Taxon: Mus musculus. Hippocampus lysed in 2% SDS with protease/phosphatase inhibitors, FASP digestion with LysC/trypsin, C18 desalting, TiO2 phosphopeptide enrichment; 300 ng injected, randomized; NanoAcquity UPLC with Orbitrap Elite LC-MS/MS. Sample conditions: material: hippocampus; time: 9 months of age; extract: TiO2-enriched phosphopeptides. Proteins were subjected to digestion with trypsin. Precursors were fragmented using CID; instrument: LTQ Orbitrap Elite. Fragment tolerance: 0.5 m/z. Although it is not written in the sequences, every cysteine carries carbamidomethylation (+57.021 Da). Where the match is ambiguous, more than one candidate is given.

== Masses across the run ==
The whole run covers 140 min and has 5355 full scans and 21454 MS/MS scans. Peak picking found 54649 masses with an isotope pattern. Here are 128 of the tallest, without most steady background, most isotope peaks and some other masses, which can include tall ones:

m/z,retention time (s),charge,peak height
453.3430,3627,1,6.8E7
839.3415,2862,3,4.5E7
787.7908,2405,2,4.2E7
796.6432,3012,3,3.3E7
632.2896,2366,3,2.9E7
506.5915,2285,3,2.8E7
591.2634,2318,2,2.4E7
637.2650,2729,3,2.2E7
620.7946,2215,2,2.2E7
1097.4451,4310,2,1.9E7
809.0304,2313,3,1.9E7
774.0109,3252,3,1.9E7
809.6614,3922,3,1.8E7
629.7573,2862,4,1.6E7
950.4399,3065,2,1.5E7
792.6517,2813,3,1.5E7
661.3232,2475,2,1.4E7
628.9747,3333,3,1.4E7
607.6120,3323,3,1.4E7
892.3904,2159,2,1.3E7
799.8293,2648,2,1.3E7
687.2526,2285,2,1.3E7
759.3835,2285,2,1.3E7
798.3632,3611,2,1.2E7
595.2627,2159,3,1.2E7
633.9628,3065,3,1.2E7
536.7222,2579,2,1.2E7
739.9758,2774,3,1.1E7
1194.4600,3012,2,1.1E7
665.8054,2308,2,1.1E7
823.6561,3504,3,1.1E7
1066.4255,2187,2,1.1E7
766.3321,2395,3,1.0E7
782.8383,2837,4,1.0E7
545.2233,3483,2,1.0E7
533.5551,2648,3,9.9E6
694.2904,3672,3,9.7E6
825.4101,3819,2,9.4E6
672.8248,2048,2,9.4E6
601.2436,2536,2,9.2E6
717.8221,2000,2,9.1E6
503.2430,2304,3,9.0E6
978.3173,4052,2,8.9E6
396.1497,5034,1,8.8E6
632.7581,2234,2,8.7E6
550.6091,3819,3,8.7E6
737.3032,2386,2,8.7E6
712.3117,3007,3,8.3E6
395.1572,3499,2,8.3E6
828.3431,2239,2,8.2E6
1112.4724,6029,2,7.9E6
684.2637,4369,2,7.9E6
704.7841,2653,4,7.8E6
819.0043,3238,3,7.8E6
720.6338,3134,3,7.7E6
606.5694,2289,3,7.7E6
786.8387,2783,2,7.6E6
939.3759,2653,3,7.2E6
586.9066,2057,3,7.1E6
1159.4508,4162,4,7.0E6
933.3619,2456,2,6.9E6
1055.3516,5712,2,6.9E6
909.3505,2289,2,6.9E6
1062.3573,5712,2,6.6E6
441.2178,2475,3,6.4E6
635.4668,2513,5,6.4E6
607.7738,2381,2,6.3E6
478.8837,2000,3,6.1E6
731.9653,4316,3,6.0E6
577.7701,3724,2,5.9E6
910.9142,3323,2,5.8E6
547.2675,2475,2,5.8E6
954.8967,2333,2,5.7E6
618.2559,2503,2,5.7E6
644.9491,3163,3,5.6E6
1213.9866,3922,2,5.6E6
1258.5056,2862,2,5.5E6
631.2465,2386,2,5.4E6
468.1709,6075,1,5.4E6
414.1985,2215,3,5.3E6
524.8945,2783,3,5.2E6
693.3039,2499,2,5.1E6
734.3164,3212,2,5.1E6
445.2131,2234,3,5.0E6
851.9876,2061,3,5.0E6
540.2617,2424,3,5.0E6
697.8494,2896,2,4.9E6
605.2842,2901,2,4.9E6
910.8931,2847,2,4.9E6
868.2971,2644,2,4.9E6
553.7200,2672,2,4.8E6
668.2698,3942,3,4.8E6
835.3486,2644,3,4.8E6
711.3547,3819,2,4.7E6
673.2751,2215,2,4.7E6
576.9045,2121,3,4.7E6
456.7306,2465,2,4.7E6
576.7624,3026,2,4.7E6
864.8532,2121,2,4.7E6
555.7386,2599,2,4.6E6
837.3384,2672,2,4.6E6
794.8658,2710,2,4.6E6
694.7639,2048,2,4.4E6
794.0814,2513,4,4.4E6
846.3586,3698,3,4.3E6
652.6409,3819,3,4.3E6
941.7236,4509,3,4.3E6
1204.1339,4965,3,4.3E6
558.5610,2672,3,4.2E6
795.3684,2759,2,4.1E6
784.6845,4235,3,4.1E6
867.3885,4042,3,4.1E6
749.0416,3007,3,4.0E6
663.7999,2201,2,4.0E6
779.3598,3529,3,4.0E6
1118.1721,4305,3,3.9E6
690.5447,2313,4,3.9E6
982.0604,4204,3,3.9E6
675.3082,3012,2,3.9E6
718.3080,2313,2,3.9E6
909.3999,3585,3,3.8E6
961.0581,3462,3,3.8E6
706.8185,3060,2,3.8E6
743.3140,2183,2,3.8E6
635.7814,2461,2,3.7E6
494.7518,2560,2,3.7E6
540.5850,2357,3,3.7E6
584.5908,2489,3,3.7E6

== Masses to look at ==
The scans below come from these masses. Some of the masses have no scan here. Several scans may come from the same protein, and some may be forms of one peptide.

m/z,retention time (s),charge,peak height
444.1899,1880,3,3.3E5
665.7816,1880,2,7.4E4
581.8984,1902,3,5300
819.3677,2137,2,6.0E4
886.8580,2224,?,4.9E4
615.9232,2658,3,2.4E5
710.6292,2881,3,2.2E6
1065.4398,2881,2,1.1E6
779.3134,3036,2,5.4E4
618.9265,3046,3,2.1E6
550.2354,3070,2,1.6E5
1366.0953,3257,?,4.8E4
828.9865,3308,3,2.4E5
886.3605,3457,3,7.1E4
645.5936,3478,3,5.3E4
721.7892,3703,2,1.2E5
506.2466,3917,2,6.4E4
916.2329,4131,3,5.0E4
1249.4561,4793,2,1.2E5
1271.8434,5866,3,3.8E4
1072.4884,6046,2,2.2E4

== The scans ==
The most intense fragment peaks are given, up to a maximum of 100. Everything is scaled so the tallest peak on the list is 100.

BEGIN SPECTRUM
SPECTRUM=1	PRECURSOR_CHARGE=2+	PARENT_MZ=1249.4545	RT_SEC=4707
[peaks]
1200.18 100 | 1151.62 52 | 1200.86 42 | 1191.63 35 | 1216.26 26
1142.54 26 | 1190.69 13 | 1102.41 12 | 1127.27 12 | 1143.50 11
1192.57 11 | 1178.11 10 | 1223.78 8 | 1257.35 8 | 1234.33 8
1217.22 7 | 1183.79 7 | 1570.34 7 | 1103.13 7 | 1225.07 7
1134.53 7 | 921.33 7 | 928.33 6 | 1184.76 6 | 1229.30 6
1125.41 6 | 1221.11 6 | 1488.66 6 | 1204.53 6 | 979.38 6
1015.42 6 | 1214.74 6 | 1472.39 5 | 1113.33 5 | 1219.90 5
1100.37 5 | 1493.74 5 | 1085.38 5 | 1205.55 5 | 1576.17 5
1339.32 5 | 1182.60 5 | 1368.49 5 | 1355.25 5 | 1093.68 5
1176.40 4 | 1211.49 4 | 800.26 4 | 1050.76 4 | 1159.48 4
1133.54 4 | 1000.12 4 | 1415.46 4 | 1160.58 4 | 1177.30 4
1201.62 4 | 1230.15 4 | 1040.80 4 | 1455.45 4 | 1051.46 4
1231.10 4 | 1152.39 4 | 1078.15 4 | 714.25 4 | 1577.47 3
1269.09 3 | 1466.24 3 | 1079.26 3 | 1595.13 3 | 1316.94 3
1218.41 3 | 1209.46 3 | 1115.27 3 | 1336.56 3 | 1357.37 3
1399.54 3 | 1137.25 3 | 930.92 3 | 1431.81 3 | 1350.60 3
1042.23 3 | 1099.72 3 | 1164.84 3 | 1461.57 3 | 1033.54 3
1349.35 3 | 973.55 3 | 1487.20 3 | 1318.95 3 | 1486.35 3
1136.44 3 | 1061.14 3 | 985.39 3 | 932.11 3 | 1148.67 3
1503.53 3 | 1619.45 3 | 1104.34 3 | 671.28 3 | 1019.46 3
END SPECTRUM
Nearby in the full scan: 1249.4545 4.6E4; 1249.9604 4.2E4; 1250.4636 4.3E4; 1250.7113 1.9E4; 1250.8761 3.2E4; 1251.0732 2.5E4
Interpretation: VAELEEEQSQGSS(ph)S(ph)YS(ph)DWVK
Est. probability: 25%
Other contenders: VAELEEEQSQGS(ph)S(ph)SYS(ph)DWVK (confidence 15%); VAELEEEQSQGS(ph)SS(ph)YS(ph)DWVK (confidence 10%); VAELEEEQSQGSS(ph)SY(ph)S(ph)DWVK (confidence 5%)
The peaks do not settle the modification site.
Protein: Microtubule-associated protein 1A (Map1a, Q9QYR6), if the peptide is right
Assignments (best match): 714.25 is y5, 1355.25 is y10, 1570.34 is y12, 671.28 is b6, 800.26 is b7, 928.33 is b8, 1015.42 is b9, 1113.33 is y8-H3PO4, 1257.35 is y10-H3PO4, 1472.39 is y12-H3PO4, 1190.69 is y19-H2O++, 1125.41 is b10-H2O, 1200.86 is precursor-H3PO4++

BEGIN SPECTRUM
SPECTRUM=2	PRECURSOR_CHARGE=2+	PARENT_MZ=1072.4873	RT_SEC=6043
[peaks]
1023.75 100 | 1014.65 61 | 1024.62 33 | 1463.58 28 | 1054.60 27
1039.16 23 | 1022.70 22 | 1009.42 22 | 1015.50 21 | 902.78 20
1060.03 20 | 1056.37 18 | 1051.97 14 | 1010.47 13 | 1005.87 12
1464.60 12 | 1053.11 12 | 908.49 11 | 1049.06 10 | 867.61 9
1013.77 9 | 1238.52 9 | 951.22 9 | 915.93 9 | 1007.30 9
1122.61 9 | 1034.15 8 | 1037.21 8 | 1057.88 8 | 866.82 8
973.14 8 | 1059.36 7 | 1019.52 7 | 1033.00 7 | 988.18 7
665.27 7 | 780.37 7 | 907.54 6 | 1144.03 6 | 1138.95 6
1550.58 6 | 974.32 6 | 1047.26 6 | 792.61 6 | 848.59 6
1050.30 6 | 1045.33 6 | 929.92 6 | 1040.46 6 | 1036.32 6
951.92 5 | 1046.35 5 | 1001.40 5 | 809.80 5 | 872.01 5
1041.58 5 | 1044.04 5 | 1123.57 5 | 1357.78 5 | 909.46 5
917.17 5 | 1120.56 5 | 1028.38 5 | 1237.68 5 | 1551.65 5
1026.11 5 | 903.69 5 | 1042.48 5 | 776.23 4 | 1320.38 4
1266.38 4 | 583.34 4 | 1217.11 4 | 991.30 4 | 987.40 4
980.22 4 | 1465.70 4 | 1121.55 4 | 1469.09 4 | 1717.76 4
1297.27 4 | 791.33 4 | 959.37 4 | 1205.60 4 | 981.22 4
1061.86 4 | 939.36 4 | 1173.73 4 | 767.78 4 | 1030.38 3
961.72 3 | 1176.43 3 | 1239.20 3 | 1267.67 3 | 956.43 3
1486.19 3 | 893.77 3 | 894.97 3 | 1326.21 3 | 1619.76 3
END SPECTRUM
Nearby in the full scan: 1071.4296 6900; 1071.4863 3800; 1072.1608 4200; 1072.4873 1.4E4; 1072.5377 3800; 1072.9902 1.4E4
Interpretation: ELALS(ph)SPEDLTQDFEELK
Est. probability: 75%
Other contenders: ELALSS(ph)PEDLTQDFEELK (confidence 20%)
The peaks do not settle the modification site.
Protein: Microtubule-associated protein 1A (Map1a, Q9QYR6)
Assignments (best match): 665.27 is y5, 780.37 is y6, 908.49 is y7, 1009.42 is y8, 1122.61 is y9, 1237.68 is y10, 1463.58 is y12, 1550.58 is y13, 1717.76 is y14, 915.93 is y15++, 1619.76 is y14-H3PO4, 902.78 is y16-H3PO4++, 583.34 is b6-H3PO4, 1023.75 is precursor-H3PO4++, 909.46 is y7 isotope, 1010.47 is y8 isotope, 1123.57 is y9 isotope, 1464.60 is y12 isotope, 1551.65 is y13 isotope

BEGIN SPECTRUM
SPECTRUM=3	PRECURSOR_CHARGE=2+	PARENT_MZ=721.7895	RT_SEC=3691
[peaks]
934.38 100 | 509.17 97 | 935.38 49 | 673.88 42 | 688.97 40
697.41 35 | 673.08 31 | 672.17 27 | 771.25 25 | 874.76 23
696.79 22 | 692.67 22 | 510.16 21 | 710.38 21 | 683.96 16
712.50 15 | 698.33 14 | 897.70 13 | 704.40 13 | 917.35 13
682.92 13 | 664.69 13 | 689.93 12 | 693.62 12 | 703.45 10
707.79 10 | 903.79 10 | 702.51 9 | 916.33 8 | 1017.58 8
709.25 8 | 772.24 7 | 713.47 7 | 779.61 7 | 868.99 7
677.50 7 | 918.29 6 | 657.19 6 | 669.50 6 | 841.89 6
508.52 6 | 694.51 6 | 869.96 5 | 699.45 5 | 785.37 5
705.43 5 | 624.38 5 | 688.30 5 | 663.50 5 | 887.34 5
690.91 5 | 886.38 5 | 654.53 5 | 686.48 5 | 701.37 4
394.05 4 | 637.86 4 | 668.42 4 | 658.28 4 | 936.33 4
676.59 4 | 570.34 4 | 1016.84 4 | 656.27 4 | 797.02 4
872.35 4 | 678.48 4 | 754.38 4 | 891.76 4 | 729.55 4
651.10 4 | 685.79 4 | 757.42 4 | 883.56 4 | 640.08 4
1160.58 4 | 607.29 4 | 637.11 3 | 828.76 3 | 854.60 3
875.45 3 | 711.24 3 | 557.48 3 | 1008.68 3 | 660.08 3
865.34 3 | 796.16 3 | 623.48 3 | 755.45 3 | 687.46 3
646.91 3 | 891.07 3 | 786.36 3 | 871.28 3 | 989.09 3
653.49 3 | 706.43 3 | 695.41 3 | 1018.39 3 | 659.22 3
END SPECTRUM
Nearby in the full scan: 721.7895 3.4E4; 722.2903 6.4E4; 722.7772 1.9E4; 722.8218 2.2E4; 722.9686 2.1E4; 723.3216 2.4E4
Interpretation: LEENGDLYPES(ph)P
Est. probability: 90%
Other contenders: none
Protein: WD repeat-containing protein 41 (Wdr41, Q3UDP0)
Assignments: 509.17 is y4, 672.17 is y5, 785.37 is y6, 771.25 is b7, 934.38 is b8, 1160.58 is b10, 754.38 is b7-NH3, 916.33 is b8-H2O, 917.35 is b8-NH3, 673.08 is precursor-H3PO4++, 510.16 is y4 isotope, 772.24 is b7 isotope, 786.36 is y6 isotope, 918.29 is b8-NH3 isotope, 935.38 is b8 isotope

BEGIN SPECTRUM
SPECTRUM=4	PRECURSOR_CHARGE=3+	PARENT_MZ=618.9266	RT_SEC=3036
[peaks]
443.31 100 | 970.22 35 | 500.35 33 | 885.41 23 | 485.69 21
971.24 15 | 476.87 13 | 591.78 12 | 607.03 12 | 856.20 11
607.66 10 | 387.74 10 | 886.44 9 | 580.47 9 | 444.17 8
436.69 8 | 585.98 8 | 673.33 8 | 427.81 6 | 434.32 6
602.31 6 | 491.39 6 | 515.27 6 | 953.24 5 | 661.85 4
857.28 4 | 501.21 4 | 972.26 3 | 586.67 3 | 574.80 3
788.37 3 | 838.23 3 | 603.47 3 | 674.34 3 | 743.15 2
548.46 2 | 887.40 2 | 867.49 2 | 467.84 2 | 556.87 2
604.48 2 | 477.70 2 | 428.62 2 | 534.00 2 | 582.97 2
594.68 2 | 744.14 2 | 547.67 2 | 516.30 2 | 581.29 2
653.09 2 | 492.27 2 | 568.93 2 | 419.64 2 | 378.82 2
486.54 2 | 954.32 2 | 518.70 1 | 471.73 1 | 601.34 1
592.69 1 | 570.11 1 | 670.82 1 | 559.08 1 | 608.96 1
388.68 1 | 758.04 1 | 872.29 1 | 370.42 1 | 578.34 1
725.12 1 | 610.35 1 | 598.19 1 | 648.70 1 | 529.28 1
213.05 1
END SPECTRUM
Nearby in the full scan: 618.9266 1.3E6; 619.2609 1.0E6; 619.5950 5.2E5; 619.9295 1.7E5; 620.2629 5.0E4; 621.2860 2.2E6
Interpretation: S(ph)HSS(ph)PSLNPDASPVTAK
Est. probability: 55%
Other contenders: SHS(ph)S(ph)PSLNPDASPVTAK (confidence 25%); S(ph)HS(ph)SPSLNPDASPVTAK (confidence 15%)
The peaks do not settle the modification site.
Protein: PH and SEC7 domain-containing protein 3 (Psd3, Q2PFD7)
Assignments (best match): 515.27 is y5, 602.31 is y6, 673.33 is y7, 788.37 is y8, 885.41 is y9, 443.31 is y9++, 500.35 is y10++, 556.87 is y11++, 743.15 is b6, 856.20 is b7, 970.22 is b8, 838.23 is b7-H2O, 872.29 is b8-H3PO4, 953.24 is b8-NH3, 436.69 is b8-H3PO4++, 476.87 is b8-H2O++, 485.69 is b8++ or b9-H3PO4++, 516.30 is y5 isotope, 603.47 is y6 isotope, 674.34 is y7 isotope, 857.28 is b7 isotope, 886.44 is y9 isotope, 954.32 is b8-NH3 isotope, 971.24 is b8 isotope

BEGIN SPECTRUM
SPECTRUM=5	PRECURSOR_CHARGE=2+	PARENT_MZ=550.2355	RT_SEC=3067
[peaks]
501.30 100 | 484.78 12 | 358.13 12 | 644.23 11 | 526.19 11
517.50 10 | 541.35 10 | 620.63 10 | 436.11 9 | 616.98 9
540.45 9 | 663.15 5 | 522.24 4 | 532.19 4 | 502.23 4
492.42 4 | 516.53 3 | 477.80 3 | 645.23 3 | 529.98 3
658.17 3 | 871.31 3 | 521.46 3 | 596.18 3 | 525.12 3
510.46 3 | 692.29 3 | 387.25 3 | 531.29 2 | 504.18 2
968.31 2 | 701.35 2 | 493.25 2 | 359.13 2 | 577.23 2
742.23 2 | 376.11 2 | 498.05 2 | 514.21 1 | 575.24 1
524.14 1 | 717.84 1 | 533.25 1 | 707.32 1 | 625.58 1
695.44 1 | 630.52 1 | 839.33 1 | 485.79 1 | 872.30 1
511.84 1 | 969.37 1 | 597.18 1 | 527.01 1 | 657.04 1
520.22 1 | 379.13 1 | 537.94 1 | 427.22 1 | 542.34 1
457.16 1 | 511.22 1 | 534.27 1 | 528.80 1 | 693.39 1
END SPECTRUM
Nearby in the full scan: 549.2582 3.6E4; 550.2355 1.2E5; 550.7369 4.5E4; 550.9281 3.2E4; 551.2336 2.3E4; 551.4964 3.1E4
Interpretation: MPFQAS(ph)PGGK
Est. probability: 99%
Other contenders: none
Protein: Methyl-CpG-binding protein 2 (Mecp2, Q9Z2D6)
Assignments: 525.12 is y5, 596.18 is y6, 871.31 is y8, 968.31 is y9, 484.78 is y9++, 504.18 is b4, 387.25 is y8-H3PO4++, 644.23 is b6-H3PO4, 358.13 is y4 or b3-H2O, 436.11 is y8++ or y9-H3PO4++, 501.30 is precursor-H3PO4++, 541.35 is precursor-H2O++, 597.18 is y6 isotope, 645.23 is b6-H3PO4 isotope, 872.30 is y8 isotope, 969.37 is y9 isotope

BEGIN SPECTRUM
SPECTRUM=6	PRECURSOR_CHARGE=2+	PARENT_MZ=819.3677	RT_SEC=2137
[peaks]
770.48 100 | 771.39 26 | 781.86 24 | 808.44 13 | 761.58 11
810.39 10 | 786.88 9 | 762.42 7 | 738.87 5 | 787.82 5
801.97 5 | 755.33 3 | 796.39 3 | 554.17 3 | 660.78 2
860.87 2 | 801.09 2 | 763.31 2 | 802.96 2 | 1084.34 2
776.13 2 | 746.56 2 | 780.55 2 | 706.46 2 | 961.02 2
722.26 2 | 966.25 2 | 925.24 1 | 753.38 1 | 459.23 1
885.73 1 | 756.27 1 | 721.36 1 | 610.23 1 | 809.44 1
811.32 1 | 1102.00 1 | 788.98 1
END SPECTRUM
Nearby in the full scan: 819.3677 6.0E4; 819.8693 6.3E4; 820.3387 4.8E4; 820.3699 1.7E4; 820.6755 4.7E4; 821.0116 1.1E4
Interpretation: NRAPDS(ph)GAEVEREK
Est. probability: 99%
Other contenders: none
Protein: Microtubule-associated protein 1A (Map1a, Q9QYR6)
Assignments: 746.56 is b13++, 761.58 is b7-NH3, 770.48 is precursor-H3PO4++, 810.39 is precursor-H2O++

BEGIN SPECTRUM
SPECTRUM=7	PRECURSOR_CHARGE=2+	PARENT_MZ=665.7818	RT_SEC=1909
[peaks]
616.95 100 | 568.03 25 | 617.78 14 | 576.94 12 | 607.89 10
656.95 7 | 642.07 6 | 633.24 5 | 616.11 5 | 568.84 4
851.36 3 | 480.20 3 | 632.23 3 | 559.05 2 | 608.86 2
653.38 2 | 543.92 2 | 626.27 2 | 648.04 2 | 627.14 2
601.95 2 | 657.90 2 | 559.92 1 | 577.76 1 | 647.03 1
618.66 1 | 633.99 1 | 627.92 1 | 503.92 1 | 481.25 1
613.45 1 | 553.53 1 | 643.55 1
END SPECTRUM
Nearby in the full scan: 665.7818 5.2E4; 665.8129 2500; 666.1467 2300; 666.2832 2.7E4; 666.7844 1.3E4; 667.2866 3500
Interpretation: HRADS(ph)KES(ph)LK
Est. probability: 90%
Other contenders: none
Protein: Microtubule-associated protein 1A (Map1a, Q9QYR6)
Assignments: 851.36 is y6, 480.20 is b4, 543.92 is b9-H3PO4++, 616.95 is precursor-H3PO4++, 656.95 is precursor-H2O++, 481.25 is b4 isotope

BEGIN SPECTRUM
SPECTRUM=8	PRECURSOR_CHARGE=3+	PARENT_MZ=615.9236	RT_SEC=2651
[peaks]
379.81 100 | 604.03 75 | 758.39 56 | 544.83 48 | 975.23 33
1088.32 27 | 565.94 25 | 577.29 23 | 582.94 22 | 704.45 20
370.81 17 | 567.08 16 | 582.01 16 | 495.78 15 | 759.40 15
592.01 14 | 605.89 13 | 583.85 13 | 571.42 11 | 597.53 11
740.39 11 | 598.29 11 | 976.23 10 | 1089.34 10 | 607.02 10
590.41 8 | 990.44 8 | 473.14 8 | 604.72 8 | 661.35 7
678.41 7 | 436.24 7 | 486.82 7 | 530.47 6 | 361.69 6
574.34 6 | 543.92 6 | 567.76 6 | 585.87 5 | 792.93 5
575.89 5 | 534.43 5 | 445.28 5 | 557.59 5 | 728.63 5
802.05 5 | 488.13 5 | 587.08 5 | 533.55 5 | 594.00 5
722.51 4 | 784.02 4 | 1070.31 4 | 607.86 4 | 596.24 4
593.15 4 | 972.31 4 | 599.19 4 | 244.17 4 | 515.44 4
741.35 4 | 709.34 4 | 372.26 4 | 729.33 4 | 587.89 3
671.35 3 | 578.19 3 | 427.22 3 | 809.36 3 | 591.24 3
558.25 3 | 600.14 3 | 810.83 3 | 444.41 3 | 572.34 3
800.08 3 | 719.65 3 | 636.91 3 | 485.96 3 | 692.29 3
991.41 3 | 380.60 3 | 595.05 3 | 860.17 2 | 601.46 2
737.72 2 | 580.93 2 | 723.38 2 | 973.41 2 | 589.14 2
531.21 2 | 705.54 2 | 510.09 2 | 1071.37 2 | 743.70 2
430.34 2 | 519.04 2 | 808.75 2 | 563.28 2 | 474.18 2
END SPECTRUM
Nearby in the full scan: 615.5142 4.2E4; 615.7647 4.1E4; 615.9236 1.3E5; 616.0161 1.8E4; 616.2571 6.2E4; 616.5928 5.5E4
Interpretation: TQS(ph)SSCEDLPSTTQPK
Est. probability: 35%
Other contenders: TQSS(ph)SCEDLPSTTQPK (confidence 30%); TQSSS(ph)CEDLPSTTQPK (confidence 20%); T(ph)QSSSCEDLPSTTQPK (confidence 10%)
The peaks do not settle the modification site.
Protein: Isoform 3 of Peripheral plasma membrane protein CASK (Cask, O70589-3)
Assignments (best match): 244.17 is y2, 372.26 is y3, 574.34 is y5, 661.35 is y6, 758.39 is y7, 379.81 is y7++, 860.17 is b7, 975.23 is b8, 1088.32 is b9, 544.83 is b9++, 740.39 is y7-H2O, 990.44 is b9-H3PO4, 495.78 is b9-H3PO4++, 759.40 is y7 isotope, 976.23 is b8 isotope, 991.41 is b9-H3PO4 isotope, 1089.34 is b9 isotope

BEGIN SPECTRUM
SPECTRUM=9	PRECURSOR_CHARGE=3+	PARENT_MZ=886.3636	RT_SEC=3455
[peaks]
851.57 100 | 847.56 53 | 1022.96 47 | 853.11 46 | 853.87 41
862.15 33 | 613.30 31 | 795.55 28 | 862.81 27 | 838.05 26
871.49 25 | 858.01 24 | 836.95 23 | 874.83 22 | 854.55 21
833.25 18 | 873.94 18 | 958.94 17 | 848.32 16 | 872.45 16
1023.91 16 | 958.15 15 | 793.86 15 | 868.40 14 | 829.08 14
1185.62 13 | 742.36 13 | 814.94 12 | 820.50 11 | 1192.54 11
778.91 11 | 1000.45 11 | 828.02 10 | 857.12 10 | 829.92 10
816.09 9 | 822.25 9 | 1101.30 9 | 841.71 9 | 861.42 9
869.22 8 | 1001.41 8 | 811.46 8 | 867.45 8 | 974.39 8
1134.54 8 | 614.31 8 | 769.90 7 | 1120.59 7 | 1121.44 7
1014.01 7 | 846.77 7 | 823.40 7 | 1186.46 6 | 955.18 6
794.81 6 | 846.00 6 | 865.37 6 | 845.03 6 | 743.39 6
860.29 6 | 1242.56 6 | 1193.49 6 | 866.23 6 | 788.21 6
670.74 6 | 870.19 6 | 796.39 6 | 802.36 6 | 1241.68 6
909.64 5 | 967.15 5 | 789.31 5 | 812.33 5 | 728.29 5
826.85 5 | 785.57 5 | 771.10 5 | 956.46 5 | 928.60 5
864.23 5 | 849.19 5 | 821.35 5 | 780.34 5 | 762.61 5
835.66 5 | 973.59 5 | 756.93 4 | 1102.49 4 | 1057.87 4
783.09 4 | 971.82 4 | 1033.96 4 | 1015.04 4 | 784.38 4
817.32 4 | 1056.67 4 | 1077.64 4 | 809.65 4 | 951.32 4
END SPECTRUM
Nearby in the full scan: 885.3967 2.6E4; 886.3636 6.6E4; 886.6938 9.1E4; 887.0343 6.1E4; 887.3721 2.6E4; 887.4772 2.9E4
Interpretation: YHHVNS(ph)YDEDDTTEEEPVEIR
Est. probability: 70%
Other contenders: YHHVNSY(ph)DEDDTTEEEPVEIR (confidence 15%); YHHVNSYDEDDT(ph)TEEEPVEIR (confidence 10%)
The peaks do not settle the modification site.
Protein: Microtubule-associated serine/threonine-protein kinase 1 (Mast1, Q9R1L5)
Assignments (best match): 613.30 is y5, 742.36 is y6, 871.49 is y7, 1000.45 is y8, 778.91 is b12++, 1022.96 is b16++, 1185.62 is b19++, 845.03 is b14-H3PO4++, 614.31 is y5 isotope, 743.39 is y6 isotope, 872.45 is y7 isotope, 1001.41 is y8 isotope

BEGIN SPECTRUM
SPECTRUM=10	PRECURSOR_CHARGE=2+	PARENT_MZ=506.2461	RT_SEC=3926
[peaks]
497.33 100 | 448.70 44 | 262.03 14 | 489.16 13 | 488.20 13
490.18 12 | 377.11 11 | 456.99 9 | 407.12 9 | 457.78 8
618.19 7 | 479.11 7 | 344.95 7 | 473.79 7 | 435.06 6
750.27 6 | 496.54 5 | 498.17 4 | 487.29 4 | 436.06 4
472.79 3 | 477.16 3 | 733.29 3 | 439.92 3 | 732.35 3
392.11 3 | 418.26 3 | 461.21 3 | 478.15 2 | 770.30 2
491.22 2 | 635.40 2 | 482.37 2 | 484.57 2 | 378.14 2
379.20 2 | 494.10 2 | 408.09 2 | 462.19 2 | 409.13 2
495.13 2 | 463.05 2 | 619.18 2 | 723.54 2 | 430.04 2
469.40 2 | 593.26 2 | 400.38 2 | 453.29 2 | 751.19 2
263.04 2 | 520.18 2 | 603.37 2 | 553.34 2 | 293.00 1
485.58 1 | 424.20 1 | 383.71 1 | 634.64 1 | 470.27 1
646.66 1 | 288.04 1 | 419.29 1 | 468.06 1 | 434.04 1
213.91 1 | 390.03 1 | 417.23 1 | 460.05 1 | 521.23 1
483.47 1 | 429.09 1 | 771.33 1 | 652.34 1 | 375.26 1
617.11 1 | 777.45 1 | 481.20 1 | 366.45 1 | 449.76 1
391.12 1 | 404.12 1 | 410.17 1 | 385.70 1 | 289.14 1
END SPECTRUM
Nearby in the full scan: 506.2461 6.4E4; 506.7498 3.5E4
Interpretation: QLS(ph)LLDSR
Est. probability: 98%
Other contenders: none
Protein: Dystonin (Dst, Q91ZU6)
Assignments: 262.03 is y2, 377.11 is y3, 770.30 is y6, 635.40 is b5, 750.27 is b6, 392.11 is b3-NH3, 618.19 is b5-NH3, 732.35 is b6-H2O, 733.29 is b6-NH3, 456.99 is precursor-H3PO4++, 497.33 is precursor-H2O++, 378.14 is y3 isotope, 619.18 is b5-NH3 isotope, 751.19 is b6 isotope, 771.33 is y6 isotope

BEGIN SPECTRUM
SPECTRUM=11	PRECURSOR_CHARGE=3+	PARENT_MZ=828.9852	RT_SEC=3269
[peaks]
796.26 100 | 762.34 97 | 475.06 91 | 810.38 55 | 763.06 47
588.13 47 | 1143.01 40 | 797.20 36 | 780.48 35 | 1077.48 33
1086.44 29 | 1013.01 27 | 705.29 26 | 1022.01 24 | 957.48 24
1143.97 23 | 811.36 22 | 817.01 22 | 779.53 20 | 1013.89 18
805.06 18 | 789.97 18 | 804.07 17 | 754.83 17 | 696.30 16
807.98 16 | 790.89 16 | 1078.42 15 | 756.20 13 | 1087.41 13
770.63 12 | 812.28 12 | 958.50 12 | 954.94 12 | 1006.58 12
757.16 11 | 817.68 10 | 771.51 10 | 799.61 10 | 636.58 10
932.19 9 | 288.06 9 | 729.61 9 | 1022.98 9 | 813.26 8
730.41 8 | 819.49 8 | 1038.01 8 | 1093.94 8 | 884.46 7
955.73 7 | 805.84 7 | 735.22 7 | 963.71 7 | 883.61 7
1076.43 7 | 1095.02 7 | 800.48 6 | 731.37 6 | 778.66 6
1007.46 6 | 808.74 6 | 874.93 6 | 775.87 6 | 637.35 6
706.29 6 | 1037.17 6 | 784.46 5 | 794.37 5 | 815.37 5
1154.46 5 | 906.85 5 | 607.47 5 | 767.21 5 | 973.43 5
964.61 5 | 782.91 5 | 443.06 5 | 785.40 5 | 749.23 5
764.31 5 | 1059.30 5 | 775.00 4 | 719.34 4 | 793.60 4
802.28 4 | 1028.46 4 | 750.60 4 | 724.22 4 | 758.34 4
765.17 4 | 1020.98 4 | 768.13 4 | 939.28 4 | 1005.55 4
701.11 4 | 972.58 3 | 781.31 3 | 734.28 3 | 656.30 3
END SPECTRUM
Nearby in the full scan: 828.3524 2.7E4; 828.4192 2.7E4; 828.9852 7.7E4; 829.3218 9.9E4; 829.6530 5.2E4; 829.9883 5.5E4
Interpretation: AELEEM(ox)EEVHPS(ph)DEEEEETK
Est. probability: 95%
Other contenders: none
Protein: Microtubule-associated protein 1A (Map1a, Q9QYR6)
Assignments: 705.29 is y11++, 754.83 is y12++, 819.49 is y13++, 957.48 is y15++, 1022.01 is y16++, 1086.44 is y17++, 1143.01 is y18++, 762.34 is y18+++, 719.34 is b6, 1076.43 is b9, 1077.48 is y9-H3PO4, 1013.01 is y16-H2O++, 1093.94 is y18-H3PO4++, 588.13 is y9++ or y10-H3PO4++, 796.26 is precursor-H3PO4+++, 1078.42 is y9-H3PO4 isotope

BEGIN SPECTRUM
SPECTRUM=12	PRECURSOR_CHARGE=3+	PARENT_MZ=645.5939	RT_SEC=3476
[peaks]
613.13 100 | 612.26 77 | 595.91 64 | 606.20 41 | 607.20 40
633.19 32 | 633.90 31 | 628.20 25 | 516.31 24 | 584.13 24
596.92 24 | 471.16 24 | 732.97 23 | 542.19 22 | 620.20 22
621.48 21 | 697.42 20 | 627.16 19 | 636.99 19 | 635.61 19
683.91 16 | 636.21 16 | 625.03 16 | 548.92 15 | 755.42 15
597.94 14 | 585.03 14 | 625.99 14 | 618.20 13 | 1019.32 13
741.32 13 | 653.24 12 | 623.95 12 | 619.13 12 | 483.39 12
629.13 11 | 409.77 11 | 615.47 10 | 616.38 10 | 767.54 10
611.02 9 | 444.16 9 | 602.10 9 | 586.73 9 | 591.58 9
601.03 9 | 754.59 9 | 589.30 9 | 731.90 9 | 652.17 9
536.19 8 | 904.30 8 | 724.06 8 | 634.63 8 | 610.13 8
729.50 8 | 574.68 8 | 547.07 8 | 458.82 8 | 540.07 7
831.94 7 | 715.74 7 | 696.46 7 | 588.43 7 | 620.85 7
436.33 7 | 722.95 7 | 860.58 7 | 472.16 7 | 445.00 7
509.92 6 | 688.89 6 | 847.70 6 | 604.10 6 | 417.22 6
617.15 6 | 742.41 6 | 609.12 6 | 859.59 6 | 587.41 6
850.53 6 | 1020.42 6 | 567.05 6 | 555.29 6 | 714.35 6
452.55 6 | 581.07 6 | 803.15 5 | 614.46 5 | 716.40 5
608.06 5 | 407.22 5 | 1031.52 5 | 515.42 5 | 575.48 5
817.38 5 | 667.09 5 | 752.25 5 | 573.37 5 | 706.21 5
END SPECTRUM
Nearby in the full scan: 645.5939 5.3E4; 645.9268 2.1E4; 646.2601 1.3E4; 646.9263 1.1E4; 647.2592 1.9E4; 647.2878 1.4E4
Interpretation: S(ph)HSLPNSLDYAQAS(ph)ER
Est. probability: 50%
Other contenders: SHS(ph)LPNSLDYAQAS(ph)ER (confidence 35%); SHSLPNS(ph)LDYAQAS(ph)ER (confidence 15%)
The peaks do not settle the modification site.
Protein: Regulator of microtubule dynamics protein 3 (Rmdn3, Q3UJU9)
Assignments (best match): 471.16 is y3, 542.19 is y4, 741.32 is y6, 904.30 is y7, 1019.32 is y8, 602.10 is b5, 1031.52 is b9, 516.31 is b9++, 633.19 is b11++, 697.42 is b12++, 732.97 is b13++, 444.16 is y4-H3PO4, 653.24 is y5-NH3, 407.22 is b4-H3PO4, 409.77 is b8-H3PO4++, 548.92 is b10-H3PO4++, 683.91 is b13-H3PO4++, 831.94 is b15-H3PO4++, 618.20 is b6-H3PO4 or y11-H3PO4++, 613.13 is precursor-H3PO4+++, 472.16 is y3 isotope, 742.41 is y6 isotope, 1020.42 is y8 isotope

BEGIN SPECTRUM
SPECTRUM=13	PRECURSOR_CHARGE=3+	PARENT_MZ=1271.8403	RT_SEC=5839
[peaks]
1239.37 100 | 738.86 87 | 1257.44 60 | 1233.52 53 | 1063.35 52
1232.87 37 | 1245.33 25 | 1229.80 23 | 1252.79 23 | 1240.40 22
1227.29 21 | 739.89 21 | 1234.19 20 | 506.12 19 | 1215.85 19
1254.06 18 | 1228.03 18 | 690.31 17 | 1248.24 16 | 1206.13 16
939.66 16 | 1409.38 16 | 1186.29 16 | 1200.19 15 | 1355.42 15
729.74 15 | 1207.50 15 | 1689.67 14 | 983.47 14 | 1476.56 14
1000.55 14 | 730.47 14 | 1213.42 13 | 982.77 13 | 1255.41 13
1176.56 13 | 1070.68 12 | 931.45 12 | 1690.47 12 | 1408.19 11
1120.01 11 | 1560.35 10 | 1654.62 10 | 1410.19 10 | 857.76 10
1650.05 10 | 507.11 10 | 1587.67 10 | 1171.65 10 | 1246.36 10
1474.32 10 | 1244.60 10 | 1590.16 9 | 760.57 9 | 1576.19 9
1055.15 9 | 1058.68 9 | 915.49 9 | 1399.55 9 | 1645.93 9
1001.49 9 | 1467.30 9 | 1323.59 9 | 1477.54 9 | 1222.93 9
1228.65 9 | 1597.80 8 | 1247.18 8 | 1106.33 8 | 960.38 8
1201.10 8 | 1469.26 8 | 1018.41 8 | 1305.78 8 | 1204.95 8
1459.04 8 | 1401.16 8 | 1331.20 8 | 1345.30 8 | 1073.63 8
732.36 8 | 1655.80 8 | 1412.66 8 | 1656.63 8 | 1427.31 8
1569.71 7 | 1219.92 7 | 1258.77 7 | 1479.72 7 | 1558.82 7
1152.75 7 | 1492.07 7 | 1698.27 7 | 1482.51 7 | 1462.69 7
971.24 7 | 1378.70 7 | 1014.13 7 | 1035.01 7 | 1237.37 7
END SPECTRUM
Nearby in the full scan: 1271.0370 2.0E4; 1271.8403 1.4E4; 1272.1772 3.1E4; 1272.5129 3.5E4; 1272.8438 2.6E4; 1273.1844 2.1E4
Interpretation: AEEEECENDGVGGSLLCS(ph)YGTPPDS(ph)PGNLLSFPR
Est. probability: 50%
Other contenders: AEEEECENDGVGGSLLCSYGT(ph)PPDS(ph)PGNLLSFPR (confidence 30%); AEEEECENDGVGGSLLCSY(ph)GTPPDS(ph)PGNLLSFPR (confidence 10%)
The peaks do not settle the modification site.
Protein: Phosphatidylinositol 5-phosphate 4-kinase type-2 beta (Pip4k2b, Q80XI4)
Assignments (best match): 506.12 is y4, 732.36 is y6, 1000.55 is y9, 1476.56 is y13, 738.86 is y13++, 1063.35 is y18++, 1219.92 is y21++, 1248.24 is y22++, 1469.26 is y27++, 1106.33 is b9, 1689.67 is b16, 1654.62 is b30++, 1698.27 is b31++, 1378.70 is y13-H3PO4, 1479.72 is y14-H3PO4, 1014.13 is y18-H3PO4++, 1305.78 is y25-H3PO4++, 1245.33 is b11-NH3, 1257.44 is b23-H2O++, 1239.37 is precursor-H3PO4+++, 1001.49 is y9 isotope, 1246.36 is b11-NH3 isotope, 1477.54 is y13 isotope, 1690.47 is b16 isotope

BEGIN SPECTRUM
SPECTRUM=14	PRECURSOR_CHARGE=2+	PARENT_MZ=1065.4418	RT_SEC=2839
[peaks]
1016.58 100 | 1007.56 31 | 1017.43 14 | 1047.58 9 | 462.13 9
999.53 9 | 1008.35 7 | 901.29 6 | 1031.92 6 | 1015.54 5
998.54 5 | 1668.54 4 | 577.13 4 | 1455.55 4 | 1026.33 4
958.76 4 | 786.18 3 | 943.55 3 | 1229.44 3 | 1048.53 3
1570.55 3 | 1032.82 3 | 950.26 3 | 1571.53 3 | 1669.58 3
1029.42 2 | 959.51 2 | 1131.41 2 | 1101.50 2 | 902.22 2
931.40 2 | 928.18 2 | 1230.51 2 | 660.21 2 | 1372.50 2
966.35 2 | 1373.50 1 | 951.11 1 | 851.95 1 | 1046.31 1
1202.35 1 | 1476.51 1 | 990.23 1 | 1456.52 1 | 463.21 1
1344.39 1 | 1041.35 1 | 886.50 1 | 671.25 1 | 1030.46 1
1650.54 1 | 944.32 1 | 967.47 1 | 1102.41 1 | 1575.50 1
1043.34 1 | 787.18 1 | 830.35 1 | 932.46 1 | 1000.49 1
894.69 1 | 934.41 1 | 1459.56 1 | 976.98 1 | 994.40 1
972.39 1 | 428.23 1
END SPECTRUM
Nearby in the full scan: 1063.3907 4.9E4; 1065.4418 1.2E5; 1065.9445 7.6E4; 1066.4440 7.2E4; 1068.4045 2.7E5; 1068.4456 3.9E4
Interpretation: DQALKDDDAETGLT(ph)DGEEK
Est. probability: 95%
Other contenders: none
Protein: Synaptotagmin-1 (Syt1, P46096)
Assignments: 462.13 is y4, 577.13 is y5, 1029.42 is y9, 1229.44 is y11, 1007.56 is y18++, 786.18 is b7, 901.29 is b8, 1101.50 is b10, 1372.50 is b13, 1668.54 is b15, 660.21 is y6-H3PO4, 830.35 is y8-H3PO4, 931.40 is y9-H3PO4, 1131.41 is y11-H3PO4, 1476.51 is y14-H3PO4, 958.76 is y18-H3PO4++, 1455.55 is b14-H3PO4, 1570.55 is b15-H3PO4, 943.55 is b18-H3PO4++, 1016.58 is precursor-H3PO4++, 463.21 is y4 isotope, 787.18 is b7 isotope, 902.22 is b8 isotope, 932.46 is y9-H3PO4 isotope, 1030.46 is y9 isotope, 1102.41 is b10 isotope, 1230.51 is y11 isotope, 1373.50 is b13 isotope, 1456.52 is b14-H3PO4 isotope, 1571.53 is b15-H3PO4 isotope, 1669.58 is b15 isotope

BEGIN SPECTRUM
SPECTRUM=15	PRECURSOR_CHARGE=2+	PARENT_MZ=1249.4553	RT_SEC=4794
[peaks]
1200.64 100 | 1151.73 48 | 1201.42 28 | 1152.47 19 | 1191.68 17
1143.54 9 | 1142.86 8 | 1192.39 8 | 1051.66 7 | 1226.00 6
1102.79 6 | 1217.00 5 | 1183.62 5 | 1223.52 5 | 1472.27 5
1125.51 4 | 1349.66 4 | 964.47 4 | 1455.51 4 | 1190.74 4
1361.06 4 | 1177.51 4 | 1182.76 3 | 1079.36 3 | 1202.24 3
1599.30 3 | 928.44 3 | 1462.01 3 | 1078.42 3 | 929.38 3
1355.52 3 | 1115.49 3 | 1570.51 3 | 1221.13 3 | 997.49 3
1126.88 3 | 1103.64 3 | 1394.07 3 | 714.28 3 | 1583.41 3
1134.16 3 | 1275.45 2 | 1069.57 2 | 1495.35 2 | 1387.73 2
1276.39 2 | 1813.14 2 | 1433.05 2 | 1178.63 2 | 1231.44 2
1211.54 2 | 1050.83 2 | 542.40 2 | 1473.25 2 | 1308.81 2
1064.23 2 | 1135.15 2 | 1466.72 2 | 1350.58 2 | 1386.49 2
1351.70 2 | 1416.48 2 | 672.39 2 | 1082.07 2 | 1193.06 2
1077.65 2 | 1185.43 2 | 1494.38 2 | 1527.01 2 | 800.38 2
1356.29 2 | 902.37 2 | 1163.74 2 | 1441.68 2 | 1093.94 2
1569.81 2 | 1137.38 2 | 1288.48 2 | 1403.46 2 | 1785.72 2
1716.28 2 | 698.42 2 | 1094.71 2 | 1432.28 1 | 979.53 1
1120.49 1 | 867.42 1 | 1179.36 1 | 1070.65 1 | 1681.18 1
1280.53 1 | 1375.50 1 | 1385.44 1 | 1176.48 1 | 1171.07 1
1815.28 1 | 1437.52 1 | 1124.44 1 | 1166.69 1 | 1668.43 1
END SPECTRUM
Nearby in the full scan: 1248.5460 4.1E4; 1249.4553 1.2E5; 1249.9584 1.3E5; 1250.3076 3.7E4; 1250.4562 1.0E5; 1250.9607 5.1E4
Interpretation: VAELEEEQS(ph)QGS(ph)SSYS(ph)DWVK
Est. probability: 45%
Other contenders: VAELEEEQS(ph)QGSS(ph)SYS(ph)DWVK (confidence 20%); VAELEEEQS(ph)QGSSS(ph)YS(ph)DWVK (confidence 10%); VAELEEEQS(ph)QGS(ph)SS(ph)YSDWVK (confidence 10%)
The peaks do not settle the modification site.
Protein: Microtubule-associated protein 1A (Map1a, Q9QYR6), if the peptide is right
Assignments (best match): 714.28 is y5, 964.47 is y7, 1275.45 is y10, 1570.51 is y12, 928.44 is b8, 1223.52 is b10, 1120.49 is y9-H3PO4, 1177.51 is y10-H3PO4, 1115.49 is y18-H3PO4++, 997.49 is b9-H3PO4, 1078.42 is b9-NH3, 1125.51 is b10-H3PO4, 1182.76 is b11-H3PO4, 1349.66 is b12-H3PO4, 1200.64 is precursor-H3PO4++, 1178.63 is y10-H3PO4 isotope, 1276.39 is y10 isotope, 1350.58 is b12-H3PO4 isotope

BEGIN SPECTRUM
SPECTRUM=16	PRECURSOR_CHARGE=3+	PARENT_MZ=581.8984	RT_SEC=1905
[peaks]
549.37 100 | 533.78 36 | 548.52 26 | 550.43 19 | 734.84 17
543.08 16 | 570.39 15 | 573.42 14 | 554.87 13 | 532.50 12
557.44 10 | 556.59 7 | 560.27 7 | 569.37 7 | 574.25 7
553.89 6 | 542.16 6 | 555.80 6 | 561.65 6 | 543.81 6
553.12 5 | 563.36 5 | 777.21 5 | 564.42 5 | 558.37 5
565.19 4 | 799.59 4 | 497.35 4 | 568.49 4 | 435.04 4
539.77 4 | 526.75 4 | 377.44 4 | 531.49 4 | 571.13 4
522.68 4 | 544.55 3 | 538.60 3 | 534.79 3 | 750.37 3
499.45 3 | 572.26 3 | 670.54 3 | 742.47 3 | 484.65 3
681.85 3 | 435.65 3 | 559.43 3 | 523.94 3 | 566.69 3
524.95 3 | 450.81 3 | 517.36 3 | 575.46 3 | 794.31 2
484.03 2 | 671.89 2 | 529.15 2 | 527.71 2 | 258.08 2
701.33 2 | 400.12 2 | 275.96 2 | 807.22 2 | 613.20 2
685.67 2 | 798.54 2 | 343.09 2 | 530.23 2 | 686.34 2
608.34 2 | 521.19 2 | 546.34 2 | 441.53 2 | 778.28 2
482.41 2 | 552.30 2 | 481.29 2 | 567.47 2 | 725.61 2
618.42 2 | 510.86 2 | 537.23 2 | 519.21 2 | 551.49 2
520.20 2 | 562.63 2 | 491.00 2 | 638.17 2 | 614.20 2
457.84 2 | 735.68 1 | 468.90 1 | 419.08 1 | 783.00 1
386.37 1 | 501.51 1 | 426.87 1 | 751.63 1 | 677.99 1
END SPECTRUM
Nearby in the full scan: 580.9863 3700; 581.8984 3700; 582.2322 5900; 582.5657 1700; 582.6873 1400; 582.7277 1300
Interpretation: RGEGERS(ph)DEENEEK
Est. probability: 99%
Other contenders: none
Protein: DNA-directed RNA polymerase III subunit RPC7 (Polr3g, Q6NXY9)
Assignments: 529.15 is b5, 548.52 is b9++, 734.84 is b12++, 750.37 is b13-H3PO4++, 549.37 is precursor-H3PO4+++

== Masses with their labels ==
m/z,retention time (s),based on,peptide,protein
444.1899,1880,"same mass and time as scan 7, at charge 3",HRADS(ph)KES(ph)LK,Map1a
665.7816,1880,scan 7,HRADS(ph)KES(ph)LK,Map1a
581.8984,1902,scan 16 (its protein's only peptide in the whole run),RGEGERS(ph)DEENEEK,Polr3g (rests on one peptide)
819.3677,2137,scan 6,NRAPDS(ph)GAEVEREK,Map1a
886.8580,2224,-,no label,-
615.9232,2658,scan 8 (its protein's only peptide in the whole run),TQS(ph)SSCEDLPSTTQPK (site uncertain),Cask (rests on one peptide)
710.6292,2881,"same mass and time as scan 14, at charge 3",DQALKDDDAETGLT(ph)DGEEK,Syt1
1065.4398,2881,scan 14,DQALKDDDAETGLT(ph)DGEEK,Syt1
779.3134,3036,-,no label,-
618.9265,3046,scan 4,S(ph)HSS(ph)PSLNPDASPVTAK (site uncertain),Psd3
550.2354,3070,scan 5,MPFQAS(ph)PGGK,Mecp2
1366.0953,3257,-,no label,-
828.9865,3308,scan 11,AELEEM(ox)EEVHPS(ph)DEEEEETK,Map1a
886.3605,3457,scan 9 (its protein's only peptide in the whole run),YHHVNS(ph)YDEDDTTEEEPVEIR (site uncertain),Mast1 (rests on one peptide)
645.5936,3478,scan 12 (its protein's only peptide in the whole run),S(ph)HSLPNSLDYAQAS(ph)ER (site uncertain),Rmdn3 (rests on one peptide)
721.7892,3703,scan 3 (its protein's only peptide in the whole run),LEENGDLYPES(ph)P,Wdr41 (rests on one peptide)
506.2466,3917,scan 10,QLS(ph)LLDSR,Dst
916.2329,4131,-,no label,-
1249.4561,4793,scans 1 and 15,VAELEEEQS(ph)QGS(ph)SSYS(ph)DWVK (only a guess),"Map1a, if the peptide is right"
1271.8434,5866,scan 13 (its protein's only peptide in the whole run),AEEEECENDGVGGSLLCS(ph)YGTPPDS(ph)PGNLLSFPR (site uncertain),Pip4k2b (rests on one peptide)
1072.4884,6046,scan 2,ELALS(ph)SPEDLTQDFEELK (site uncertain),Map1a

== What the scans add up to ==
- Scans 2, 6, 7 and 11: 4 peptides of Microtubule-associated protein 1A (Map1a, Q9QYR6). These scans cover residues 315-324, 522-539, 606-619 and 656-675 of its 2776 residues. Scans 1 and 15 may belong here too.